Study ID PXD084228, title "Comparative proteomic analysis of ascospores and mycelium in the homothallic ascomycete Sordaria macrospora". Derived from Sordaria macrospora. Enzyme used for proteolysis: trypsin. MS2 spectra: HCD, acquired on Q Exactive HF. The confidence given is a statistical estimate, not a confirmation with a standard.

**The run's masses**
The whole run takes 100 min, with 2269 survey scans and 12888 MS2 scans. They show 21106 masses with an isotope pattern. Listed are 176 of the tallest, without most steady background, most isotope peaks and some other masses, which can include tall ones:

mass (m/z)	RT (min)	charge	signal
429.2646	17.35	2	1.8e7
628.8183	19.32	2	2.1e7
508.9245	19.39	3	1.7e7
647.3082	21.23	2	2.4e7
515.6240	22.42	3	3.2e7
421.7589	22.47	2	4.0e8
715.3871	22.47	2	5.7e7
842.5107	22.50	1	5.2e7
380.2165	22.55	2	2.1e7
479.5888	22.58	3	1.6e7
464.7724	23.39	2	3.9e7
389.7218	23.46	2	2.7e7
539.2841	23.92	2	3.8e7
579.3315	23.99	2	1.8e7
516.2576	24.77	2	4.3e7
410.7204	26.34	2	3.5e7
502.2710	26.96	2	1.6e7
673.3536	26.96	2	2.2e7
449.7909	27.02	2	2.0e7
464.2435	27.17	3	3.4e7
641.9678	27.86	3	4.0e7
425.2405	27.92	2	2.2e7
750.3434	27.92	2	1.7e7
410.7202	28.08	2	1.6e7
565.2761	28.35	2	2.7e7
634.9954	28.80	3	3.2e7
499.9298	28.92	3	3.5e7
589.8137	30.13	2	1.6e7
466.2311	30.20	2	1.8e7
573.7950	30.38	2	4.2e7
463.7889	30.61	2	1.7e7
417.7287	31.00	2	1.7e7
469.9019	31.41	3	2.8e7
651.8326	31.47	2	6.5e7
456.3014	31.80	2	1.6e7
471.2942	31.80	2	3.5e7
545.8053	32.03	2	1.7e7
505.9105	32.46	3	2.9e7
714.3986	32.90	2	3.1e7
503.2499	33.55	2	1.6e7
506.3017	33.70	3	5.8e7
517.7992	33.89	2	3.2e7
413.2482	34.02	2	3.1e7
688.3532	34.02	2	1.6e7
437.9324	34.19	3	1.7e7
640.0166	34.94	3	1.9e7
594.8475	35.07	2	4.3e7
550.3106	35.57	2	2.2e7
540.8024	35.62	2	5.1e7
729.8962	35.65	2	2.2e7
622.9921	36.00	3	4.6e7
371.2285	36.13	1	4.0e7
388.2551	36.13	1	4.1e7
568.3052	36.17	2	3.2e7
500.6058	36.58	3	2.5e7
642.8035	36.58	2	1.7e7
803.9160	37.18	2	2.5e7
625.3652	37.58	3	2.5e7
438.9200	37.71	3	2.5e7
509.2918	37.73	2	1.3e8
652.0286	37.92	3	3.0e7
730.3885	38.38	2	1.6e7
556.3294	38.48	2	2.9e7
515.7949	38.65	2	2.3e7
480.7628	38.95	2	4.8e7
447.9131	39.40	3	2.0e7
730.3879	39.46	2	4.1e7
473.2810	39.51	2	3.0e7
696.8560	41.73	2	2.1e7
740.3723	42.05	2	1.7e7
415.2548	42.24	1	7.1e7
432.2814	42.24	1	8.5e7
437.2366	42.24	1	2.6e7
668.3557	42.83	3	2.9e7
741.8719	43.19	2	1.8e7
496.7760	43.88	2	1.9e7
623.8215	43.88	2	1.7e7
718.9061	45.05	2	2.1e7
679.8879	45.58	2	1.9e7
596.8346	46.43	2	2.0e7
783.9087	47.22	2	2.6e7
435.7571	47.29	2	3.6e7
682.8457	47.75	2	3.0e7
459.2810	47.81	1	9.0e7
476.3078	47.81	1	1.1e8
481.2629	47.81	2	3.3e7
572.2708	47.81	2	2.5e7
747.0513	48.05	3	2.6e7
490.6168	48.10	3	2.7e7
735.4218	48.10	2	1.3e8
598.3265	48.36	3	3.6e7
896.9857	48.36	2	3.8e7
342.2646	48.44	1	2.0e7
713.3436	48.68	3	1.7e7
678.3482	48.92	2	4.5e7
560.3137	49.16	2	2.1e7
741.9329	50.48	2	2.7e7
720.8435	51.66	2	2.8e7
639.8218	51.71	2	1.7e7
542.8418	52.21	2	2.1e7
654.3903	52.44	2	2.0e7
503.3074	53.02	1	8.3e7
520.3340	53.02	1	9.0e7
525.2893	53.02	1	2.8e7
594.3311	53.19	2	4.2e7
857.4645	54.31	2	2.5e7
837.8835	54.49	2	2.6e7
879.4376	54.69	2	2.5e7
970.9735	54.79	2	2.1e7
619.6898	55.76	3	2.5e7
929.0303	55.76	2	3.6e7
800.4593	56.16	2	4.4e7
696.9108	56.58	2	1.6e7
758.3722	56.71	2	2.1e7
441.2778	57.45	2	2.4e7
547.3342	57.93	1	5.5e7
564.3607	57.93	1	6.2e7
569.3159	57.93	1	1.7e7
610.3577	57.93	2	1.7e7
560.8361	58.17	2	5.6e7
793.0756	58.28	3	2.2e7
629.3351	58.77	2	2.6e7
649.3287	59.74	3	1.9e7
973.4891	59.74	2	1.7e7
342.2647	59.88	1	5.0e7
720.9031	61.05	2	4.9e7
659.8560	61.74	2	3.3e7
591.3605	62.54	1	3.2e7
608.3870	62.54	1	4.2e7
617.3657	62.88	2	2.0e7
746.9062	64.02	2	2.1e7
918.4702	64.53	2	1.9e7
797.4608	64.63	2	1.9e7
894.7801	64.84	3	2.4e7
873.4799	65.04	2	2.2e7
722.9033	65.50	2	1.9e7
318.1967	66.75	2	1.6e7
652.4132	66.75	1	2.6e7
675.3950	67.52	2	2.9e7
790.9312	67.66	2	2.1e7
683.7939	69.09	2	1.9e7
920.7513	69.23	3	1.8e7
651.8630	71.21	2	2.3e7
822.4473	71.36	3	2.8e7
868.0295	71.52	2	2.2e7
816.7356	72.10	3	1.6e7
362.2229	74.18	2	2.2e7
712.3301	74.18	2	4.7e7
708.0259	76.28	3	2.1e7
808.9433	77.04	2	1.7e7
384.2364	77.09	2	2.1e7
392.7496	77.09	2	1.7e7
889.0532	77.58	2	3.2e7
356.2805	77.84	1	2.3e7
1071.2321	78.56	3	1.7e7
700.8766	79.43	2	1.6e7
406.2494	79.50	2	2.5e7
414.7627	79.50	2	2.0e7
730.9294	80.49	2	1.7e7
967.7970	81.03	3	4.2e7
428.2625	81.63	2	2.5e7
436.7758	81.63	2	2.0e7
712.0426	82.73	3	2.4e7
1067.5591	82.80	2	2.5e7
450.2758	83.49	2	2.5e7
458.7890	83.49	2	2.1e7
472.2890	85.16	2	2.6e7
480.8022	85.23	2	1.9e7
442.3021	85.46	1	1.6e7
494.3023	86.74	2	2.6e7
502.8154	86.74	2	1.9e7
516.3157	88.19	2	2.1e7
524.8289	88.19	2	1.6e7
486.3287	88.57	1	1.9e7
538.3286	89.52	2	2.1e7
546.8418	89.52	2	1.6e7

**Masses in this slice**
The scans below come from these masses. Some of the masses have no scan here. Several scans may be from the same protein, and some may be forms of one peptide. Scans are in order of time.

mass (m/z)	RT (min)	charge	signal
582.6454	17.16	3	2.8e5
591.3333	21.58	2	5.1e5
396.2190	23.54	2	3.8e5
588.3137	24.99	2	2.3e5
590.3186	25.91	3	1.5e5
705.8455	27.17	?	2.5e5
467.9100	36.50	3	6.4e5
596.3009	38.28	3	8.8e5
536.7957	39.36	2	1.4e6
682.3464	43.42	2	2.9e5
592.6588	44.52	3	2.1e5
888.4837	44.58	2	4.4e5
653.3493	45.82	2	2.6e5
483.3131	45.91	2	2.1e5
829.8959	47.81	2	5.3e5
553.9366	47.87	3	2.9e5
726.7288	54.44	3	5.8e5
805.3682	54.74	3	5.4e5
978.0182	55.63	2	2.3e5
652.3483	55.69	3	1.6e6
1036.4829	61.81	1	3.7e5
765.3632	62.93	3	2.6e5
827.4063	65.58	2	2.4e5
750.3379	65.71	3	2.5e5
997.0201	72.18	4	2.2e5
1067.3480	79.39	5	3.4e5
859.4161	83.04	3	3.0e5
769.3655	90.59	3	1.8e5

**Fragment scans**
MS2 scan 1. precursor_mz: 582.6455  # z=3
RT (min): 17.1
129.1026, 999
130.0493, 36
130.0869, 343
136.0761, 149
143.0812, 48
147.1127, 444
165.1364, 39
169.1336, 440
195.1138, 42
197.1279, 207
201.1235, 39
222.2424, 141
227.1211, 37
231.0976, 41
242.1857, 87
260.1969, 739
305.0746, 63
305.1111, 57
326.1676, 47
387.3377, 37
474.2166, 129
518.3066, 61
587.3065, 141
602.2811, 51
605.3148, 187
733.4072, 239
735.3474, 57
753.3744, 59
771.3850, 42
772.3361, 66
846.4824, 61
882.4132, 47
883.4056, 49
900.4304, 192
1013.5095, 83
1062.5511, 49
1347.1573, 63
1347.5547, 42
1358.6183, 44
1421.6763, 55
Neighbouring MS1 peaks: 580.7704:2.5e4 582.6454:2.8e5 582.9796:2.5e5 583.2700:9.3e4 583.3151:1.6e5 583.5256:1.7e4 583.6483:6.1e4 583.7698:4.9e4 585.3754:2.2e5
Assignments: 147.1127 is y1, 260.1969 is y2, 605.3148 is y5, 733.4072 is y6, 846.4824 is y7, 1062.5511 is y9, 1421.6763 is y12, 771.3850 is b7, 900.4304 is b8, 1013.5095 is b9, 129.1026 is y1-H2O, 130.0869 is y1-NH3, 242.1857 is y2-H2O, 587.3065 is y5-H2O, 753.3744 is b7-H2O, 882.4132 is b8-H2O, 883.4056 is b8-NH3, 735.3474 is b13-NH3 2+, 169.1336 is internal PV-CO, 197.1279 is internal PV, 231.0976 is internal ET, 326.1676 is internal PVE, 474.2166 is internal KETD
Match: KPVEETSEIKETDLK, 99%
Source protein: Lactoylglutathione lyase (SMACR_03451, A0A8S8ZWS3)

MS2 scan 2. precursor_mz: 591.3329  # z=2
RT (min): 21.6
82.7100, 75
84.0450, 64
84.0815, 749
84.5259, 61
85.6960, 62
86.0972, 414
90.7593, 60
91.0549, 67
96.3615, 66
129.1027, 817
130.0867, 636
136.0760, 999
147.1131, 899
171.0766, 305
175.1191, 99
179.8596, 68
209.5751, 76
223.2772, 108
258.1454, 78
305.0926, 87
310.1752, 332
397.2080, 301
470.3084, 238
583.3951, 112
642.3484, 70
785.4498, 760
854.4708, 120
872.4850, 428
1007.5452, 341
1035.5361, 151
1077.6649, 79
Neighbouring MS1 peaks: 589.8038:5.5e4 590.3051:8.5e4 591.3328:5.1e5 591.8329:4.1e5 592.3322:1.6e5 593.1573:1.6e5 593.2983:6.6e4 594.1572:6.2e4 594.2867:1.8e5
Assignments: 147.1131 is y1, 310.1752 is y2, 397.2080 is y3, 470.3084 is b4, 583.3951 is b5, 785.4498 is b7, 872.4850 is b8, 1035.5361 is b9, 129.1027 is y1-H2O, 130.0867 is y1-NH3, 1007.5452 is y9-H2O, 854.4708 is b8-H2O, 84.0815 is immonium K-NH3, 86.0972 is immonium L/I, 136.0760 is immonium Y
Match: RVTLLSDSYK, 99%
Source protein: 26S proteasome regulatory subunit 8 homolog (SMACR_04125, A0A8S8ZHT0)

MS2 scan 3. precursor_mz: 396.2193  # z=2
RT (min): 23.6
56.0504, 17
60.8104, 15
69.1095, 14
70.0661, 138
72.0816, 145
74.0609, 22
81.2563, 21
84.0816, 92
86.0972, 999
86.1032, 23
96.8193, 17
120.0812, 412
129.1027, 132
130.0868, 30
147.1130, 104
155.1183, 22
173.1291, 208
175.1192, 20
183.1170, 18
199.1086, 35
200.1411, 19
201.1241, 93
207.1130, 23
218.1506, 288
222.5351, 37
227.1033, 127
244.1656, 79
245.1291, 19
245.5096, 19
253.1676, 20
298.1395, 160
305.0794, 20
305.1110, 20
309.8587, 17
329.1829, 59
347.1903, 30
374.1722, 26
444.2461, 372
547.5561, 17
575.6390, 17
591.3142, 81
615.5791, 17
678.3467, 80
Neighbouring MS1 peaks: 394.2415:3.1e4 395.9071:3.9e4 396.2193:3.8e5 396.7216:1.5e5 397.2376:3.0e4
Assignments: 147.1130 is y1, 218.1506 is y2, 347.1903 is y3, 444.2461 is y4, 591.3142 is y5, 678.3467 is y6, 201.1241 is b2, 129.1027 is y1-H2O, 130.0868 is y1-NH3, 200.1411 is y2-H2O, 329.1829 is y3-H2O, 173.1291 is a2, 199.1086 is internal PE-CO, 227.1033 is internal PE, 245.1291 is internal FP, 298.1395 is internal PEA, 374.1722 is internal FPE, 70.0661 is immonium P, 84.0816 is immonium K-NH3, 86.0972 is immonium L/I, 120.0812 is immonium F
Match: LSFPEAK, 99%
Source protein: Lactoylglutathione lyase (SMACR_03451, A0A8S8ZWS3)

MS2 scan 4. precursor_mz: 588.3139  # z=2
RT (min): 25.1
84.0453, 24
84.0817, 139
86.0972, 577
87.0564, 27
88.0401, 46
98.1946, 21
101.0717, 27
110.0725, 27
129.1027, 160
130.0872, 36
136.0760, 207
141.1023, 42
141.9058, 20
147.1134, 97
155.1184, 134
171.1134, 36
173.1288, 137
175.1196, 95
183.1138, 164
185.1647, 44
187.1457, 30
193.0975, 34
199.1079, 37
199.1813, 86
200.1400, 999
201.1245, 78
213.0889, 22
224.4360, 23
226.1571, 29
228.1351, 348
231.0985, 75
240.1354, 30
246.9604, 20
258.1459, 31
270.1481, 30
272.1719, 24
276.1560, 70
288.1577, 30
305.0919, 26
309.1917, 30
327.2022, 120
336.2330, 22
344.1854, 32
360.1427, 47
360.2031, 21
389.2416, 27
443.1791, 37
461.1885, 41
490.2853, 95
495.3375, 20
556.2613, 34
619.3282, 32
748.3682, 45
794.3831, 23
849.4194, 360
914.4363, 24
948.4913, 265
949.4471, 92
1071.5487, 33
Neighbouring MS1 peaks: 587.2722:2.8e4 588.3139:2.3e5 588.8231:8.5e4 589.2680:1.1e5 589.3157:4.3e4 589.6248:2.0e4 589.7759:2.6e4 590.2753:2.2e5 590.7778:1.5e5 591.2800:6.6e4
Assignments: 147.1134 is y1, 276.1560 is y2, 389.2416 is y3, 490.2853 is y4, 619.3282 is y5, 748.3682 is y6, 849.4194 is y7, 948.4913 is y8, 228.1351 is b2, 327.2022 is b3, 129.1027 is y1-H2O, 130.0872 is y1-NH3, 258.1459 is y2-H2O, 309.1917 is b3-H2O, 87.0564 is a1, 200.1400 is a2, 173.1288 is internal VT-CO, 183.1138 is internal VT-H2O, 201.1245 is internal VT, 213.0889 is internal TE-H2O, 231.0985 is internal TE, 360.1427 is internal TEE, 461.1885 is internal TEET, 84.0453 is immonium E-H2O, 84.0817 is immonium K-NH3, 86.0972 is immonium L/I
Match: NLVTEETLEK, 99%
Source protein: Glucose-6-phosphate isomerase (SMACR_00816, A0A8S9A3C7)

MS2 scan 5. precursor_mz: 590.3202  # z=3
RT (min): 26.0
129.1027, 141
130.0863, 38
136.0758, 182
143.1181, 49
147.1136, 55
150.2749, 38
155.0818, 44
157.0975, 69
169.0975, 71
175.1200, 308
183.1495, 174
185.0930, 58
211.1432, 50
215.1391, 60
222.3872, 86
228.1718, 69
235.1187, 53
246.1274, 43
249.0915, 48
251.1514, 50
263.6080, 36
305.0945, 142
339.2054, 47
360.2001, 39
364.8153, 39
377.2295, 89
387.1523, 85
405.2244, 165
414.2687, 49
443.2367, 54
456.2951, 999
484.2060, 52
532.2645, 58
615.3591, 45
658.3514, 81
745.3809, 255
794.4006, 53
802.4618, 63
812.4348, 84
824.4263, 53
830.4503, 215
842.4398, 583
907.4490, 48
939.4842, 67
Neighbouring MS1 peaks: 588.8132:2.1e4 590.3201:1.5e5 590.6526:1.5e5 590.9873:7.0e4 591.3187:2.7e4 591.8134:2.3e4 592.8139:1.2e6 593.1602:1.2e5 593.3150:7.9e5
Assignments: 175.1200 is y1, 456.2951 is y4, 658.3514 is y6, 745.3809 is y7, 842.4398 is y8, 939.4842 is y9, 155.0818 is b2, 405.2244 is b4, 615.3591 is b6, 830.4503 is b8, 824.4263 is y8-H2O, 812.4348 is b8-H2O, 377.2295 is a4, 802.4618 is a8, 157.0975 is internal SP-CO, 183.1495 is internal PL-CO, 185.0930 is internal SP, 211.1432 is internal PL, 235.1187 is internal HP, 251.1514 is internal LH, 339.2054 is internal PIQ, 387.1523 is internal PSSD, 484.2060 is internal PPSSD
Match: GPLHPIQSPPSSDPIAR, 99%
Source protein: Large ribosomal subunit protein uL5m (SMACR_04418, A0A8S8ZLB8)

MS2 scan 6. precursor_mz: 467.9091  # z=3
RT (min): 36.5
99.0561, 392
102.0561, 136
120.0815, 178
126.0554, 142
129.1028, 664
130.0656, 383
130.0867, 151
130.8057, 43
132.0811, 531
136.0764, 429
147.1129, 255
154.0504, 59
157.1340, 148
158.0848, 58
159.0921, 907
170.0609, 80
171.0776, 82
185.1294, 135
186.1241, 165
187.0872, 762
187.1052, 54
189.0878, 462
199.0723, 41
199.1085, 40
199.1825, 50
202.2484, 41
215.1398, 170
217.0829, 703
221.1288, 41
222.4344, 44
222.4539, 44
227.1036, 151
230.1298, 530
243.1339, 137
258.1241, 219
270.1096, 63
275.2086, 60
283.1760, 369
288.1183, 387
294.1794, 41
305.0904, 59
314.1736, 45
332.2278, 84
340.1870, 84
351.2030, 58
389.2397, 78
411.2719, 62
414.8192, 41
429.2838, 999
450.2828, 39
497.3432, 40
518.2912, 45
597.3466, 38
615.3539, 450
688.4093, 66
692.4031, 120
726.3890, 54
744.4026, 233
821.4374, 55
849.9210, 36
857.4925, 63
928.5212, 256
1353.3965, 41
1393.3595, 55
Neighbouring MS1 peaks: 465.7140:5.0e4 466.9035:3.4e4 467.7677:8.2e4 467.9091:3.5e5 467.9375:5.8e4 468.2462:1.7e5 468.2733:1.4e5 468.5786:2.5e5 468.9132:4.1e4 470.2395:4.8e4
Assignments: 147.1129 is y1, 275.2086 is y2, 332.2278 is y3, 429.2838 is y4, 615.3539 is y5, 744.4026 is y6, 857.4925 is y7, 928.5212 is y8, 258.1241 is b2, 129.1028 is y1-H2O, 130.0867 is y1-NH3, 411.2719 is y4-H2O, 726.3890 is y6-H2O, 230.1298 is a2, 270.1096 is internal SEA-H2O, 283.1760 is internal PGK, 288.1183 is internal SEA, 314.1736 is internal EAL, 102.0561 is immonium E, 159.0921 is immonium W
Match: AWSEALEWPGKK, 99%
Source protein: Carboxypeptidase (SMACR_01911, A0A8S8ZX07)

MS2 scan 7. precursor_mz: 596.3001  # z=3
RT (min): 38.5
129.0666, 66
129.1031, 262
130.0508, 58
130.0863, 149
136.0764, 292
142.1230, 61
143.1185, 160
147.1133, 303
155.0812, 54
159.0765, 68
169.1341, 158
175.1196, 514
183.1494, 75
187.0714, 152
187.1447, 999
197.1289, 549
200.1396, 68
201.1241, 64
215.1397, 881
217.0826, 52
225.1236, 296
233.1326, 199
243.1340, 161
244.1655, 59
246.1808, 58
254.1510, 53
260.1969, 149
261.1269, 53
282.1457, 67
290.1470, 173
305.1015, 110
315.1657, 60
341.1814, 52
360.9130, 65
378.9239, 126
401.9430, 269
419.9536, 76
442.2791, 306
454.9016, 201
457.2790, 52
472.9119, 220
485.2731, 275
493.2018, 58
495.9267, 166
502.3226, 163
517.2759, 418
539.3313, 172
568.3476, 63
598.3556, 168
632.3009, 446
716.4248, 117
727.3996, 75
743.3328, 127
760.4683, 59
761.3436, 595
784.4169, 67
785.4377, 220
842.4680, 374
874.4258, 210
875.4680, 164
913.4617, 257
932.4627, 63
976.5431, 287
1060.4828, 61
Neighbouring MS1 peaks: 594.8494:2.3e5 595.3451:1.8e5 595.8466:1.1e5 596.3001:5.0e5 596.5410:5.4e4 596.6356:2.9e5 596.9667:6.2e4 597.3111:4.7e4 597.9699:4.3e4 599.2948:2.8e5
Assignments: 175.1196 is y1, 290.1470 is y2, 517.2759 is y4, 632.3009 is y5, 761.3436 is y6, 874.4258 is y7, 1060.4828 is y9, 200.1396 is b2, 315.1657 is b3, 485.2731 is b5, 598.3556 is b6, 727.3996 is b7, 784.4169 is b8, 913.4617 is b9, 743.3328 is y6-H2O, 457.2790 is a5
Match: KADAVLEGELEDNLDR, 99%
Source protein: Survival factor 1 (SMACR_01812, A0A8S9A091)

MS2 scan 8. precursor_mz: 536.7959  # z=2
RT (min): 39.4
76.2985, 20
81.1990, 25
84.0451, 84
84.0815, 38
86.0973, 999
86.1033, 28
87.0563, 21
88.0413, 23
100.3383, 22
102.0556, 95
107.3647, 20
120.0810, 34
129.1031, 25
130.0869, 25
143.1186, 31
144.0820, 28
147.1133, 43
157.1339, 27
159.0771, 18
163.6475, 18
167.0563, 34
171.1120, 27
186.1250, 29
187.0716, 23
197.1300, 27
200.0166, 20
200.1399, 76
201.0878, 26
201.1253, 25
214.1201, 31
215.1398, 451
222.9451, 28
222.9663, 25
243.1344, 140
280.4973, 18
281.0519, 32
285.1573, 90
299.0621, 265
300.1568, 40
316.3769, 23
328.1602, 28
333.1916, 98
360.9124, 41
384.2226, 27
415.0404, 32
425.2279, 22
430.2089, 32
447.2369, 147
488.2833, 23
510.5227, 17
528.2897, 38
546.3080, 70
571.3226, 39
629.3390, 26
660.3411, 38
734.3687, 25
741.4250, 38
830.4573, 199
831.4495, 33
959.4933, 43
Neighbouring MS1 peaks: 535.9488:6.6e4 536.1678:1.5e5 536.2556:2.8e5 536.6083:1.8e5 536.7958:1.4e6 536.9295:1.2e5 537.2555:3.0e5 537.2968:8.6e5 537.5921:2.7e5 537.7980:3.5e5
Assignments: 147.1133 is y1, 333.1916 is y2, 447.2369 is y3, 546.3080 is y4, 660.3411 is y5, 830.4573 is y7, 959.4933 is y8, 243.1344 is b2, 300.1568 is b3, 129.1031 is y1-H2O, 130.0869 is y1-NH3, 430.2089 is y3-NH3, 215.1398 is a2, 528.2897 is parent-NH3 2+, 143.1186 is internal GL-CO, 159.0771 is internal EG-CO, 171.1120 is internal GL, 186.1250 is internal NV-CO, 187.0716 is internal EG, 214.1201 is internal NV, 285.1573 is internal GLN, 328.1602 is internal NVN, 384.2226 is internal GLNV, 84.0451 is immonium E-H2O, 84.0815 is immonium K-NH3, 86.0973 is immonium L/I, 87.0563 is immonium N, 102.0556 is immonium E
Match: LEGLNVNWK, 99%
Source protein: Lactoylglutathione lyase (SMACR_03451, A0A8S8ZWS3)

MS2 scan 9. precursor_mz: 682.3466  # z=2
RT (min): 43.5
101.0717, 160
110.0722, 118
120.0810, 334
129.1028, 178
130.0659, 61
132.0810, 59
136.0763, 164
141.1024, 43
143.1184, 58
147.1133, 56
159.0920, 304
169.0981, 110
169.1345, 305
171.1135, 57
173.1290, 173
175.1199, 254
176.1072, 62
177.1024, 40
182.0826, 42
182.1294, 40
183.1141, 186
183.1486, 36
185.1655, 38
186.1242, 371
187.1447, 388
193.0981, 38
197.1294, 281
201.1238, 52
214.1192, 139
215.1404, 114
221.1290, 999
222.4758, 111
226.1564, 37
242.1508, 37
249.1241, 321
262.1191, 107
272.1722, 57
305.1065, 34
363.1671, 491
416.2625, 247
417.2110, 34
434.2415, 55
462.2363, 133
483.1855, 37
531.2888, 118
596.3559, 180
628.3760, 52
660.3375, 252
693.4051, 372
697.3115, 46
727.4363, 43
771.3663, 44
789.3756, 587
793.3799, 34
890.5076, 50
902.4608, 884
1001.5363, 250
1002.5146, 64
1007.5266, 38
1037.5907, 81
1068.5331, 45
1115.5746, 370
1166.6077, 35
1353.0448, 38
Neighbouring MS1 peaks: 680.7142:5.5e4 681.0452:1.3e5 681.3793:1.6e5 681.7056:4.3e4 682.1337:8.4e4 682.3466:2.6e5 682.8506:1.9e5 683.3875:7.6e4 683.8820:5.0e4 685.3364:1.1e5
Assignments: 175.1199 is y1, 416.2625 is y3, 531.2888 is y4, 660.3375 is y5, 789.3756 is y6, 902.4608 is y7, 1001.5363 is y8, 1115.5746 is y9, 249.1241 is b2, 363.1671 is b3, 462.2363 is b4, 771.3663 is y6-H2O, 221.1290 is a2, 434.2415 is a4, 186.1242 is internal NV-CO, 214.1192 is internal NV, 242.1508 is internal LQ, 262.1191 is internal FN, 101.0717 is immonium Q, 120.0810 is immonium F
Match: TFNVIEEDLQR, 99%
Source protein: a variant or close relative of S-adenosyl-L-methionine-dependent methyltransferase (SMACR_09972, A0A8S8ZF70)

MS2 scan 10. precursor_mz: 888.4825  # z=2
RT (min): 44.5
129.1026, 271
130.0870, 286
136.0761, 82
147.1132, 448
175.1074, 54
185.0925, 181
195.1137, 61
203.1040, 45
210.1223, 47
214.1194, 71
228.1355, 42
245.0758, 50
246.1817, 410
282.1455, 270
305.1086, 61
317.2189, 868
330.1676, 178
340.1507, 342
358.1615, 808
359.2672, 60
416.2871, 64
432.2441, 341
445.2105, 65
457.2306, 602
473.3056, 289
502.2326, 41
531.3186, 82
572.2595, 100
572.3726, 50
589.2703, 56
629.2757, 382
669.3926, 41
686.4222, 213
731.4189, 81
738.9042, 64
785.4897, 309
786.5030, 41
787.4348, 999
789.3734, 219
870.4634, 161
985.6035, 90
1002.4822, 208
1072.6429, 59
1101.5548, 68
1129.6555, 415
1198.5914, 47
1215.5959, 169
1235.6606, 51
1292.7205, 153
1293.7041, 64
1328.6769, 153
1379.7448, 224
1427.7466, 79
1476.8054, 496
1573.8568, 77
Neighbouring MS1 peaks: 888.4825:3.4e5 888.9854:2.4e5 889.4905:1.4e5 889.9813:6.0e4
Assignments: 147.1132 is y1, 246.1817 is y2, 359.2672 is y3, 416.2871 is y4, 473.3056 is y5, 572.3726 is y6, 686.4222 is y7, 785.4897 is y8, 985.6035 is y10, 1072.6429 is y11, 1129.6555 is y12, 1292.7205 is y13, 1379.7448 is y14, 1476.8054 is y15, 738.9042 is y15 2+, 1573.8568 is y16, 787.4348 is y16 2+, 203.1040 is b2, 129.1026 is y1-H2O, 130.0870 is y1-NH3, 669.3926 is y7-NH3, 185.0925 is b2-H2O, 282.1455 is b3-H2O, 175.1074 is a2, 195.1137 is internal PP, 214.1194 is internal VN, 228.1355 is internal GGI, 445.2105 is internal PPSY, 502.2326 is internal PPSYG, 136.0761 is immonium Y
Match: TTPPSYGSTVVNVGGIVK, 99%
Source protein: Survival factor 1 (SMACR_01812, A0A8S9A091)

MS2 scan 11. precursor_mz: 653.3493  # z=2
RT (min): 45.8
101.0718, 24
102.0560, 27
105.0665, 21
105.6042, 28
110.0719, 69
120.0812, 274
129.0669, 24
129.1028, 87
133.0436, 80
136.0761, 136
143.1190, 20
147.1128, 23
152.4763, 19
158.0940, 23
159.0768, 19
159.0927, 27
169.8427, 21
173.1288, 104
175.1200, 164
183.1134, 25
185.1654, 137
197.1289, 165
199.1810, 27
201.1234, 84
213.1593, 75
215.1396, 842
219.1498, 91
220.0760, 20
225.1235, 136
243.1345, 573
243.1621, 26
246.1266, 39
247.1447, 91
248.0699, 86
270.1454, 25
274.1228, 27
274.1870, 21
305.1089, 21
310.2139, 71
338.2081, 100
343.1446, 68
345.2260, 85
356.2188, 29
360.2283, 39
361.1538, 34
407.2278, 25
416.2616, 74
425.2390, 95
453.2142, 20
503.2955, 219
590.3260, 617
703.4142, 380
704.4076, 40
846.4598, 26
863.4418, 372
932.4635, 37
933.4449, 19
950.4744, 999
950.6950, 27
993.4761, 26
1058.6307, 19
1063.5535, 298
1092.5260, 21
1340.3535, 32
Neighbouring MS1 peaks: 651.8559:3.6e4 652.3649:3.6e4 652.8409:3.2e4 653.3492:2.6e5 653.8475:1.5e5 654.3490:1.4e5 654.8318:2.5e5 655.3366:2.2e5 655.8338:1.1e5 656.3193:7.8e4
Assignments: 175.1200 is y1, 345.2260 is y3, 416.2616 is y4, 503.2955 is y5, 590.3260 is y6, 703.4142 is y7, 863.4418 is y8, 950.4744 is y9, 1063.5535 is y10, 243.1345 is b2, 356.2188 is b3, 158.0940 is y1-NH3, 932.4635 is y9-H2O, 933.4449 is y9-NH3, 225.1235 is b2-H2O, 338.2081 is b3-H2O, 425.2390 is b4-H2O, 102.0560 is a1, 215.1396 is a2, 101.0718 is internal AG-CO, 129.0669 is internal AG, 159.0768 is internal SA, 173.1288 is internal LS-CO, 183.1134 is internal LS-H2O, 201.1234 is internal LS, 220.0760 is internal SC[Carbamidomethyl]-CO, 246.1266 is internal C[Carbamidomethyl]L-CO, 248.0699 is internal SC[Carbamidomethyl], 274.1228 is internal C[Carbamidomethyl]L, 343.1446 is internal LSC[Carbamidomethyl]-H2O, 361.1538 is internal LSC[Carbamidomethyl], 133.0436 is immonium C(cam)
Match: ELLSC[Carbamidomethyl]LSSAGIR, 99%
Source protein: hydroxymethylglutaryl-CoA lyase (SMACR_04155, A0A8S8ZMD5)

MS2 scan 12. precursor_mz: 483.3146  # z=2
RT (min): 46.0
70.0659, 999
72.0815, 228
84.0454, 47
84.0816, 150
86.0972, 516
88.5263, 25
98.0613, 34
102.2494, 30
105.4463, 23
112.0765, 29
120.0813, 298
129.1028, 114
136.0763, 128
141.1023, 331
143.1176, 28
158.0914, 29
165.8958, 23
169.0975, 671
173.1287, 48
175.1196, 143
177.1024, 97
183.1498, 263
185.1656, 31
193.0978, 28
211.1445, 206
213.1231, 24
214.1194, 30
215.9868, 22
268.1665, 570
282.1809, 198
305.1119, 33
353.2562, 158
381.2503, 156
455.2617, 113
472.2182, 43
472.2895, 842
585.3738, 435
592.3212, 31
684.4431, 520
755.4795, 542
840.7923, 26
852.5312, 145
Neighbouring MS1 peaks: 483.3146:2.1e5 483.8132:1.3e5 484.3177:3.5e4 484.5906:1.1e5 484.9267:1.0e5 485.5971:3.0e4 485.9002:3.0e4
Assignments: 175.1196 is y1, 472.2895 is y4, 585.3738 is y5, 684.4431 is y6, 755.4795 is y7, 852.5312 is y8, 211.1445 is b2, 282.1809 is b3, 381.2503 is b4, 158.0914 is y1-NH3, 455.2617 is y4-NH3, 183.1498 is a2, 353.2562 is a4, 141.1023 is internal PA-CO, 169.0975 is internal PA, 268.1665 is internal PAV, 70.0659 is immonium P, 72.0815 is immonium V, 86.0972 is immonium L/I
Match: LPAVLPSLR, 99%
Source protein: Peptidase C15, pyroglutamyl peptidase I-like protein (SMACR_05193, A0A8S8ZQV3)

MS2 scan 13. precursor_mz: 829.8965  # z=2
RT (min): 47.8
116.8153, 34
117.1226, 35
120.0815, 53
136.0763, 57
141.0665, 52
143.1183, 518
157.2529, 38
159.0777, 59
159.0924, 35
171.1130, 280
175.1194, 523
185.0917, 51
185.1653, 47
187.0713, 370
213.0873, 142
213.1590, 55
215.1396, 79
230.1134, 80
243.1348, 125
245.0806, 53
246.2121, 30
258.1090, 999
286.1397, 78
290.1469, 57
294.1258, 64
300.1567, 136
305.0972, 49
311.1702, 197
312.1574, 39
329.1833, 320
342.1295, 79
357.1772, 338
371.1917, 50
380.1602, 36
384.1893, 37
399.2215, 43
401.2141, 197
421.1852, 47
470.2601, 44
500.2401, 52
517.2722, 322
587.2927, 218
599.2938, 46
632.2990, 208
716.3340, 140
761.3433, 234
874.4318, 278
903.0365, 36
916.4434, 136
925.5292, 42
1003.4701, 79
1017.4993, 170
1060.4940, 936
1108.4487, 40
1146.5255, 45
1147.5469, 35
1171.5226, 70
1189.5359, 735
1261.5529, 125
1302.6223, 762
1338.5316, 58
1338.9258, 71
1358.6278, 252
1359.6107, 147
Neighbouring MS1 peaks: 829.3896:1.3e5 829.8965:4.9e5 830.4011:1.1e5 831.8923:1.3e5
Against scan 7, this peptide measures about 128.10 Da lighter. Shared peaks include scan 7's y1, y2, y4, y5, y6, y7 and y9. Moved by the same mass: scan 7's b3 to 187.0713 (b2 here), b5 to 357.1772 (b4 here), b6 to 470.2601 (b5 here).
Assignments: 175.1194 is y1, 290.1469 is y2, 517.2722 is y4, 632.2990 is y5, 761.3433 is y6, 874.4318 is y7, 1003.4701 is y8, 1060.4940 is y9, 1189.5359 is y10, 1302.6223 is y11, 187.0713 is b2, 258.1090 is b3, 357.1772 is b4, 470.2601 is b5, 500.2401 is y4-NH3, 1171.5226 is y10-H2O, 159.0777 is a2, 230.1134 is a3, 329.1833 is a4, 143.1183 is internal AV-CO, 171.1130 is internal AV, 185.1653 is internal VL-CO, 213.1590 is internal VL, 215.1396 is internal LE-CO, 243.1348 is internal LE, 286.1397 is internal DAV, 300.1567 is internal LEG, 399.2215 is internal DAVL
Match: ADAVLEGELEDNLDR, 99%
Source protein: Survival factor 1 (SMACR_01812, A0A8S9A091)

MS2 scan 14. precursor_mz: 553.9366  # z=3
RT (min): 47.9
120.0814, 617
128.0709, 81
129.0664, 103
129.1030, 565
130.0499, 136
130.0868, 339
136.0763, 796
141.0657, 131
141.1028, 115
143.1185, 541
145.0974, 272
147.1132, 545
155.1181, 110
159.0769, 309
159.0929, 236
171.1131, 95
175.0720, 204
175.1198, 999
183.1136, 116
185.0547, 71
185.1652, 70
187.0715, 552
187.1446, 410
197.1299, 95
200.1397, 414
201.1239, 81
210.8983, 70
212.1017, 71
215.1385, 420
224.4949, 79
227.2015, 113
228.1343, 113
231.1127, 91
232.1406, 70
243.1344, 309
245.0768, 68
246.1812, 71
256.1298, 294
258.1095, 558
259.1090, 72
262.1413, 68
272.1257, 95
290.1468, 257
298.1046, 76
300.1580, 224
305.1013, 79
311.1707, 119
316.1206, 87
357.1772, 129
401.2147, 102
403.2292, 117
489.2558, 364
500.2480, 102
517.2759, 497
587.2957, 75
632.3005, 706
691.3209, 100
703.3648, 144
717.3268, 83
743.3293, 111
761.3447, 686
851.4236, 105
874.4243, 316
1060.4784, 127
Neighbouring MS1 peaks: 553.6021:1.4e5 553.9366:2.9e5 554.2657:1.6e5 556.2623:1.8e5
Assignments: 175.1198 is y1, 290.1468 is y2, 403.2292 is y3, 517.2759 is y4, 632.3005 is y5, 761.3447 is y6, 874.4243 is y7, 1060.4784 is y9, 187.0715 is b2, 258.1095 is b3, 357.1772 is b4, 500.2480 is y4-NH3, 743.3293 is y6-H2O, 159.0769 is a2, 300.1580 is internal LEG
Match: ADAVLEGELEDNLDR selected as M+1, 99%
Source protein: Survival factor 1 (SMACR_01812, A0A8S9A091)

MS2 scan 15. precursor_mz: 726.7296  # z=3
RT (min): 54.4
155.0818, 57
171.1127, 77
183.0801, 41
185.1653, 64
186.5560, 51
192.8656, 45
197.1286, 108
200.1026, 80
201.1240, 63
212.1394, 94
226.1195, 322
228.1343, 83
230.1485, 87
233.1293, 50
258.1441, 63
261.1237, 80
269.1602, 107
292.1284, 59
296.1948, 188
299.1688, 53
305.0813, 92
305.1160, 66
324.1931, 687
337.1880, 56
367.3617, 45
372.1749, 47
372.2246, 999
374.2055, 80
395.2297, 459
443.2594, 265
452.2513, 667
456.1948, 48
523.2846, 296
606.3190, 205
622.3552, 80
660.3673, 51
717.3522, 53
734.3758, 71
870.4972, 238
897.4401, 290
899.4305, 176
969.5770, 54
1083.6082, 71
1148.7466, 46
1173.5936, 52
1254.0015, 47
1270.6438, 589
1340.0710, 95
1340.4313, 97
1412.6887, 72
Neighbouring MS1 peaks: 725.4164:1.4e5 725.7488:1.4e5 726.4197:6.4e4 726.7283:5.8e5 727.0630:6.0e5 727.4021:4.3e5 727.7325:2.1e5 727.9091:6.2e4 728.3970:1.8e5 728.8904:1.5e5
Assignments: 372.2246 is y3, 443.2594 is y4, 606.3190 is y5, 734.3758 is y6, 897.4401 is y7, 1173.5936 is y9, 1270.6438 is y10, 324.1931 is b3, 395.2297 is b4, 452.2513 is b5, 523.2846 is b6, 622.3552 is b7, 258.1441 is y2-NH3, 717.3522 is y6-NH3, 197.1286 is a2, 296.1948 is a3, 171.1127 is internal VA, 200.1026 is internal AGA, 212.1394 is internal TK-H2O, 226.1195 is internal PQ, 228.1343 is internal VAG, 230.1485 is internal TK, 233.1293 is internal PY-CO, 261.1237 is internal PY, 292.1284 is internal YQ, 299.1688 is internal VAGA, 374.2055 is internal PYI
Match: [Gln->pyro-Glu]-QIVAGAVGTKPYIYQYAPQK, 99%
Source protein: Survival factor 1 (SMACR_01812, A0A8S9A091)

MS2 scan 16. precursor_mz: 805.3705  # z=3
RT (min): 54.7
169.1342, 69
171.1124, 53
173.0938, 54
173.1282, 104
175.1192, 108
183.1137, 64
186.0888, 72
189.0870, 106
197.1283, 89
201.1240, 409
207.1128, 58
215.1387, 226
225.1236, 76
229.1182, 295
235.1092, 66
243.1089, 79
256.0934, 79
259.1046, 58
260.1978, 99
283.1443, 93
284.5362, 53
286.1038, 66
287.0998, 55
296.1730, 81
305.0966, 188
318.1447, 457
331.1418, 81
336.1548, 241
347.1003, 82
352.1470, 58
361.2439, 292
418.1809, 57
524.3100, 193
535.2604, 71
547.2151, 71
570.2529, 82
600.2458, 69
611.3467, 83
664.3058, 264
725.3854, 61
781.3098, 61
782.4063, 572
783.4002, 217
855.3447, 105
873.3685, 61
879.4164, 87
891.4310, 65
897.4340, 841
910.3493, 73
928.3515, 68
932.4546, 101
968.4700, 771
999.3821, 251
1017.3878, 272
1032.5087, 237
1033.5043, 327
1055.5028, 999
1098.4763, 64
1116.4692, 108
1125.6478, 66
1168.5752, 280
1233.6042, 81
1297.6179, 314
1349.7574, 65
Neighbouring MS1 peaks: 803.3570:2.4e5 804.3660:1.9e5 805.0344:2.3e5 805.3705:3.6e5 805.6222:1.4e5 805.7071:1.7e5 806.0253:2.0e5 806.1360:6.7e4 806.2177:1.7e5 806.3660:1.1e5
Assignments: 260.1978 is y2, 361.2439 is y3, 524.3100 is y4, 611.3467 is y5, 725.3854 is y6, 782.4063 is y7, 897.4340 is y8, 968.4700 is y9, 1055.5028 is y10, 1168.5752 is y11, 1297.6179 is y12, 189.0870 is b2, 336.1548 is b3, 570.2529 is b5, 1017.3878 is b9, 1116.4692 is b10, 879.4164 is y8-H2O, 318.1447 is b3-H2O, 928.3515 is b8-H2O, 999.3821 is b9-H2O, 171.1124 is internal AV, 173.0938 is internal AT, 173.1282 is internal LS-CO, 183.1137 is internal LS-H2O, 197.1283 is internal TI-H2O, 201.1240 is internal LS, 207.1128 is internal SF-CO, 215.1387 is internal TI, 229.1182 is internal VE, 235.1092 is internal SF, 259.1046 is internal GNS, 287.0998 is internal DGN, 331.1418 is internal C[Carbamidomethyl]AV, 347.1003 is internal DC[Carbamidomethyl]A
Match: TSFYATDC[Carbamidomethyl]AVELSADGNSYTIK selected as M+1, 99%
Source protein: Survival factor 1 (SMACR_01812, A0A8S9A091)

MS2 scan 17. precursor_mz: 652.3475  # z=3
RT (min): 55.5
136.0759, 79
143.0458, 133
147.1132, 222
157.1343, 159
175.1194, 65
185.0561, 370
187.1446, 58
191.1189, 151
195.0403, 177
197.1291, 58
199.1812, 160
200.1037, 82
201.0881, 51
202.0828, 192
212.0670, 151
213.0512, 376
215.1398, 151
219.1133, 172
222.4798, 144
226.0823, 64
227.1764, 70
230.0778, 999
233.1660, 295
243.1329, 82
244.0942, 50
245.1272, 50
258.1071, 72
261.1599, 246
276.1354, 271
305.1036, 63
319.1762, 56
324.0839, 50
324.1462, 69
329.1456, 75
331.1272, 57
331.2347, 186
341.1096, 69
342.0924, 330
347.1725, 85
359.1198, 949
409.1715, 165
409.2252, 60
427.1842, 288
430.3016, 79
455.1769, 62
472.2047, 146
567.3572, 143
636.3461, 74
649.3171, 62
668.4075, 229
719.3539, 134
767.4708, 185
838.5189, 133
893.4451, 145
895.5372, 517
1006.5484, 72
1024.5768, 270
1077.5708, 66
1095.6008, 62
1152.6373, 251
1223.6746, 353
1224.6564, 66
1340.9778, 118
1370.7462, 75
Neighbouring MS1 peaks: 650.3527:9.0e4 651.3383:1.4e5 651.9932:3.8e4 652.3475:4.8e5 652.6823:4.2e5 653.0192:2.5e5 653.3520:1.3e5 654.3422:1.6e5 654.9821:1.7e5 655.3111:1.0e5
Assignments: 147.1132 is y1, 331.2347 is y3, 430.3016 is y4, 567.3572 is y5, 668.4075 is y6, 767.4708 is y7, 838.5189 is y8, 895.5372 is y9, 1024.5768 is y10, 1095.6008 is y11, 1152.6373 is y12, 1223.6746 is y13, 1370.7462 is y14, 230.0778 is b2, 359.1198 is b3, 472.2047 is b4, 212.0670 is b2-H2O, 213.0512 is b2-NH3, 341.1096 is b3-H2O, 342.0924 is b3-NH3, 455.1769 is b4-NH3, 202.0828 is a2, 331.1272 is a3, 191.1189 is internal FA-CO, 199.1812 is internal II-CO, 200.1037 is internal AGA, 201.0881 is internal AE, 215.1398 is internal EI-CO, 219.1133 is internal FA, 226.0823 is internal NE-H2O, 227.1764 is internal II, 233.1660 is internal IF-CO, 243.1329 is internal EI, 244.0942 is internal NE, 258.1071 is internal GAE, 261.1599 is internal IF, 276.1354 is internal FAG, 329.1456 is internal AGAE, 347.1725 is internal FAGA
Match: DNEIIFAGAEGAVTHVAIK, 99%
Source protein: Survival factor 1 (SMACR_01812, A0A8S9A091)

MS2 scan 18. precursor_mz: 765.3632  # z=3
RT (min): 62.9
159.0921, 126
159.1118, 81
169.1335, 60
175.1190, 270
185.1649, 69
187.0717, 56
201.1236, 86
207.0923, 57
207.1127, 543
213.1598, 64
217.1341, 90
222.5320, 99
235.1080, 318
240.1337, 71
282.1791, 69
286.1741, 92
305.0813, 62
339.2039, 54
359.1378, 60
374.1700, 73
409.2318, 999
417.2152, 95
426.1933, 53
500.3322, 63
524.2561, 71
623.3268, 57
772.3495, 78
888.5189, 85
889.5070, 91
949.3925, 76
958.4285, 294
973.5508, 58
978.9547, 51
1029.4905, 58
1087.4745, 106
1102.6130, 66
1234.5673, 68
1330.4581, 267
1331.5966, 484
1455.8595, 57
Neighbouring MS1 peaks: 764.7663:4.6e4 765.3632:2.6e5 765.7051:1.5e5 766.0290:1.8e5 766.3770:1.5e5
Assignments: 175.1190 is y1, 409.2318 is y3, 524.2561 is y4, 623.3268 is y5, 958.4285 is y8, 1087.4745 is y9, 1234.5673 is y10, 1331.5966 is y11, 235.1080 is b2, 417.2152 is b4-H2O, 207.1127 is a2, 185.1649 is internal VL-CO, 187.0717 is internal EG, 201.1236 is internal IS, 213.1598 is internal VL, 286.1741 is internal SVV, 374.1700 is internal PFE
Match: AYISVVLGC[Carbamidomethyl]PFEGYDVDPHR, 90%
Source protein: hydroxymethylglutaryl-CoA lyase (SMACR_04155, A0A8S8ZMD5)

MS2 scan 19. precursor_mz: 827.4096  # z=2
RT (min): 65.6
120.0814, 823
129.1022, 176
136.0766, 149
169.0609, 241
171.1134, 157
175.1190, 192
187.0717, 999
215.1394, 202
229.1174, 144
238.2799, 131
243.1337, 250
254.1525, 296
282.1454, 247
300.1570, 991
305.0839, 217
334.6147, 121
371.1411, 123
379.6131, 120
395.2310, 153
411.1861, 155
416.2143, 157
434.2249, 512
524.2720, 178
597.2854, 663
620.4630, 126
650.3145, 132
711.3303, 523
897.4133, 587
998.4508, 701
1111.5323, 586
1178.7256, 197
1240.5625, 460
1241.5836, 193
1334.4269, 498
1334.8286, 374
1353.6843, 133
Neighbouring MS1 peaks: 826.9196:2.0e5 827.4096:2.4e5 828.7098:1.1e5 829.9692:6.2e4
Assignments: 434.2249 is y4, 597.2854 is y5, 711.3303 is y6, 897.4133 is y7, 998.4508 is y8, 1111.5323 is y9, 1240.5625 is y10, 1353.6843 is y11, 187.0717 is b2, 300.1570 is b3, 129.1022 is y1-H2O, 416.2143 is y4-H2O, 169.0609 is b2-H2O, 282.1454 is b3-H2O, 395.2310 is b4-H2O, 524.2720 is b5-H2O, 171.1134 is internal GL, 215.1394 is internal LT, 243.1337 is internal LE, 136.0766 is immonium Y
Match: EGLLELTWNYGTEK selected as M+1, 99%
Source protein: Lactoylglutathione lyase (SMACR_03451, A0A8S8ZWS3)

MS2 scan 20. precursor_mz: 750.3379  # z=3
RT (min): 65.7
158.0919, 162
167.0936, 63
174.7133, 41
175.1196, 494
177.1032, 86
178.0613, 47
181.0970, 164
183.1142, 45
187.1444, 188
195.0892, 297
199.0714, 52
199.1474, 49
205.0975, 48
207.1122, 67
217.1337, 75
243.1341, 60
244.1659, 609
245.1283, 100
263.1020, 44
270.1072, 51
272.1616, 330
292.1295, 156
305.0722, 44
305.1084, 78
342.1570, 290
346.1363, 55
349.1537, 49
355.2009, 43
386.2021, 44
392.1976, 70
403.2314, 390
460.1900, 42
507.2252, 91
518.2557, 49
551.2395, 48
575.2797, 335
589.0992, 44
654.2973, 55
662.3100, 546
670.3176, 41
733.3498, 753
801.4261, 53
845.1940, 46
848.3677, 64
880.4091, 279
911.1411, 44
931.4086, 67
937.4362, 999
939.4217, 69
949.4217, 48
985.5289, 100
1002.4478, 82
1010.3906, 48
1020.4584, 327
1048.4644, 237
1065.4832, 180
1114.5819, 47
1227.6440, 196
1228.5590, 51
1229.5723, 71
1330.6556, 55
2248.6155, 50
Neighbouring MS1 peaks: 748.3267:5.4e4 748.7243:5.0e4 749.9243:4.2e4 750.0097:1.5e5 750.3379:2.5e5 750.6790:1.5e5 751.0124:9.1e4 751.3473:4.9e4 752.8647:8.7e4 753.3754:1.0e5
Assignments: nothing assigned
Match: unknown

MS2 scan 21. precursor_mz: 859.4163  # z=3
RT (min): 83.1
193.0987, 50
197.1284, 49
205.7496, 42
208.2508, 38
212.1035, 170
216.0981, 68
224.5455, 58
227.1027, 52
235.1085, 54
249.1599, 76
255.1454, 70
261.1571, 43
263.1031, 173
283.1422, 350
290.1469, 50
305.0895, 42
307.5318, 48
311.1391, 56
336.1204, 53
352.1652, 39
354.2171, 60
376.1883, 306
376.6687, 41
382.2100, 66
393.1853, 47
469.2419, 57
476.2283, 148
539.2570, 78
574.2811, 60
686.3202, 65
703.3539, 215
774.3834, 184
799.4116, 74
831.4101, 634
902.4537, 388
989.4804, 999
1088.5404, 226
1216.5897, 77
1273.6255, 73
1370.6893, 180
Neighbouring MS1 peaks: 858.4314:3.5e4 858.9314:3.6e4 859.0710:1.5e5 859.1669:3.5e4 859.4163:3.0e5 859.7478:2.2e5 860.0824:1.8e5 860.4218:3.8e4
Assignments: 290.1469 is y2, 476.2283 is y3, 703.3539 is y5, 774.3834 is y6, 831.4101 is y7, 902.4537 is y8, 989.4804 is y9, 1088.5404 is y10, 1216.5897 is y12, 1273.6255 is y13, 1370.6893 is y14, 263.1031 is b2, 376.1883 is b3, 539.2570 is b4, 686.3202 is b5, 799.4116 is b6, 235.1085 is a2, 212.1035 is internal PGG, 216.0981 is internal SAG, 283.1422 is internal APGG, 311.1391 is internal YF, 336.1204 is internal GYD, 382.2100 is internal PGGAV, 469.2419 is internal PGGAVS
Match: FDLYFLGYDAPGGAVSAGANLWDR selected as M+1, 99%
Source protein: Lactoylglutathione lyase (SMACR_03451, A0A8S8ZWS3)

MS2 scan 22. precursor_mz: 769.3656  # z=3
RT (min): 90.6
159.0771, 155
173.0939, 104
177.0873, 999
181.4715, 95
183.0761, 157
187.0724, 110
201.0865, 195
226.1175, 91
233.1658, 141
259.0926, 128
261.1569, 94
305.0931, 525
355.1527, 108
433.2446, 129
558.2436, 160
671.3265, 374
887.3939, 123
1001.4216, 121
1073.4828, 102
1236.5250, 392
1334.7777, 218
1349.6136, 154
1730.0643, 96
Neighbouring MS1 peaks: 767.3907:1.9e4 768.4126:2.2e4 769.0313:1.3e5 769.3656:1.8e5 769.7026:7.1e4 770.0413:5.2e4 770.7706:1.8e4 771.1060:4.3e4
Assignments: 177.0873 is y2, 558.2436 is b5, 671.3265 is b6, 887.3939 is b8, 1073.4828 is b10, 1236.5250 is b11, 1349.6136 is b12, 159.0771 is y2-H2O, 173.0939 is internal AT, 183.0761 is internal AE-H2O, 187.0724 is internal GE, 201.0865 is internal AE, 259.0926 is internal EE, 433.2446 is internal ATFI
Match: IGEEEISEEGYLFAEATFISA selected as M+1, 90%
Source protein: Survival factor 1 (SMACR_01812, A0A8S9A091)

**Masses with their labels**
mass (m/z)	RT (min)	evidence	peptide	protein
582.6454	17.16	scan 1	KPVEETSEIKETDLK	Lactoylglutathione lyase (A0A8S8ZWS3)
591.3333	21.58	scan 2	RVTLLSDSYK	26S proteasome regulatory subunit 8 homolog (A0A8S8ZHT0)
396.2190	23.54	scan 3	LSFPEAK	Lactoylglutathione lyase (A0A8S8ZWS3)
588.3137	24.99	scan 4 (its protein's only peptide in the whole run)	NLVTEETLEK	Glucose-6-phosphate isomerase (A0A8S9A3C7) (rests on one peptide)
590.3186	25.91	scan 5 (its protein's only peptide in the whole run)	GPLHPIQSPPSSDPIAR	Large ribosomal subunit protein uL5m (A0A8S8ZLB8) (rests on one peptide)
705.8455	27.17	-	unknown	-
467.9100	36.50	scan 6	AWSEALEWPGKK	Carboxypeptidase (A0A8S8ZX07)
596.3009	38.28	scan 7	KADAVLEGELEDNLDR	Survival factor 1 (A0A8S9A091)
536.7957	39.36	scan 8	LEGLNVNWK	Lactoylglutathione lyase (A0A8S8ZWS3)
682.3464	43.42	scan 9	TFNVIEEDLQR	a variant or close relative of S-adenosyl-L-methionine-dependent methyltransferase (A0A8S8ZF70)
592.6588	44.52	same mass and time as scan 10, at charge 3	TTPPSYGSTVVNVGGIVK	Survival factor 1 (A0A8S9A091)
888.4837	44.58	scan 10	TTPPSYGSTVVNVGGIVK	Survival factor 1 (A0A8S9A091)
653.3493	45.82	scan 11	ELLSC[Carbamidomethyl]LSSAGIR	hydroxymethylglutaryl-CoA lyase (A0A8S8ZMD5)
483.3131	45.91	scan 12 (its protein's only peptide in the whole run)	LPAVLPSLR	Peptidase C15, pyroglutamyl peptidase I-like protein (A0A8S8ZQV3) (rests on one peptide)
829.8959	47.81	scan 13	ADAVLEGELEDNLDR	Survival factor 1 (A0A8S9A091)
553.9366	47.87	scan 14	ADAVLEGELEDNLDR selected as M+1	Survival factor 1 (A0A8S9A091)
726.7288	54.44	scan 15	[Gln->pyro-Glu]-QIVAGAVGTKPYIYQYAPQK	Survival factor 1 (A0A8S9A091)
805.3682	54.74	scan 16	TSFYATDC[Carbamidomethyl]AVELSADGNSYTIK selected as M+1	Survival factor 1 (A0A8S9A091)
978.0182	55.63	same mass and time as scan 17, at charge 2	DNEIIFAGAEGAVTHVAIK	Survival factor 1 (A0A8S9A091)
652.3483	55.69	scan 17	DNEIIFAGAEGAVTHVAIK	Survival factor 1 (A0A8S9A091)
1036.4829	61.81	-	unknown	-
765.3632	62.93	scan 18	AYISVVLGC[Carbamidomethyl]PFEGYDVDPHR	hydroxymethylglutaryl-CoA lyase (A0A8S8ZMD5)
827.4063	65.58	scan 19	EGLLELTWNYGTEK selected as M+1	Lactoylglutathione lyase (A0A8S8ZWS3)
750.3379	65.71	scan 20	unknown	-
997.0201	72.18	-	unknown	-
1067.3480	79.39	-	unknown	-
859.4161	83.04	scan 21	FDLYFLGYDAPGGAVSAGANLWDR selected as M+1	Lactoylglutathione lyase (A0A8S8ZWS3)
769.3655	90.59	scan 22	IGEEEISEEGYLFAEATFISA selected as M+1	Survival factor 1 (A0A8S9A091)

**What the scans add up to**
- Scans 1, 3, 8, 19 and 21: 5 peptides of Lactoylglutathione lyase (SMACR_03451, A0A8S8ZWS3). These scans cover residues 77-107, 191-205, 263-276 and 309-317 of its 353 residues.
- Scans 7, 10, 13, 14, 15, 16, 17 and 22: 7 peptides of Survival factor 1 (SMACR_01812, A0A8S9A091). These scans cover residues 118-139, 243-279, 305-320, 333-352 and 361-381 of its 381 residues.
- Scans 11 and 18: 2 peptides of hydroxymethylglutaryl-CoA lyase (SMACR_04155, A0A8S8ZMD5). These scans cover residues 233-252 and 284-295 of its 411 residues.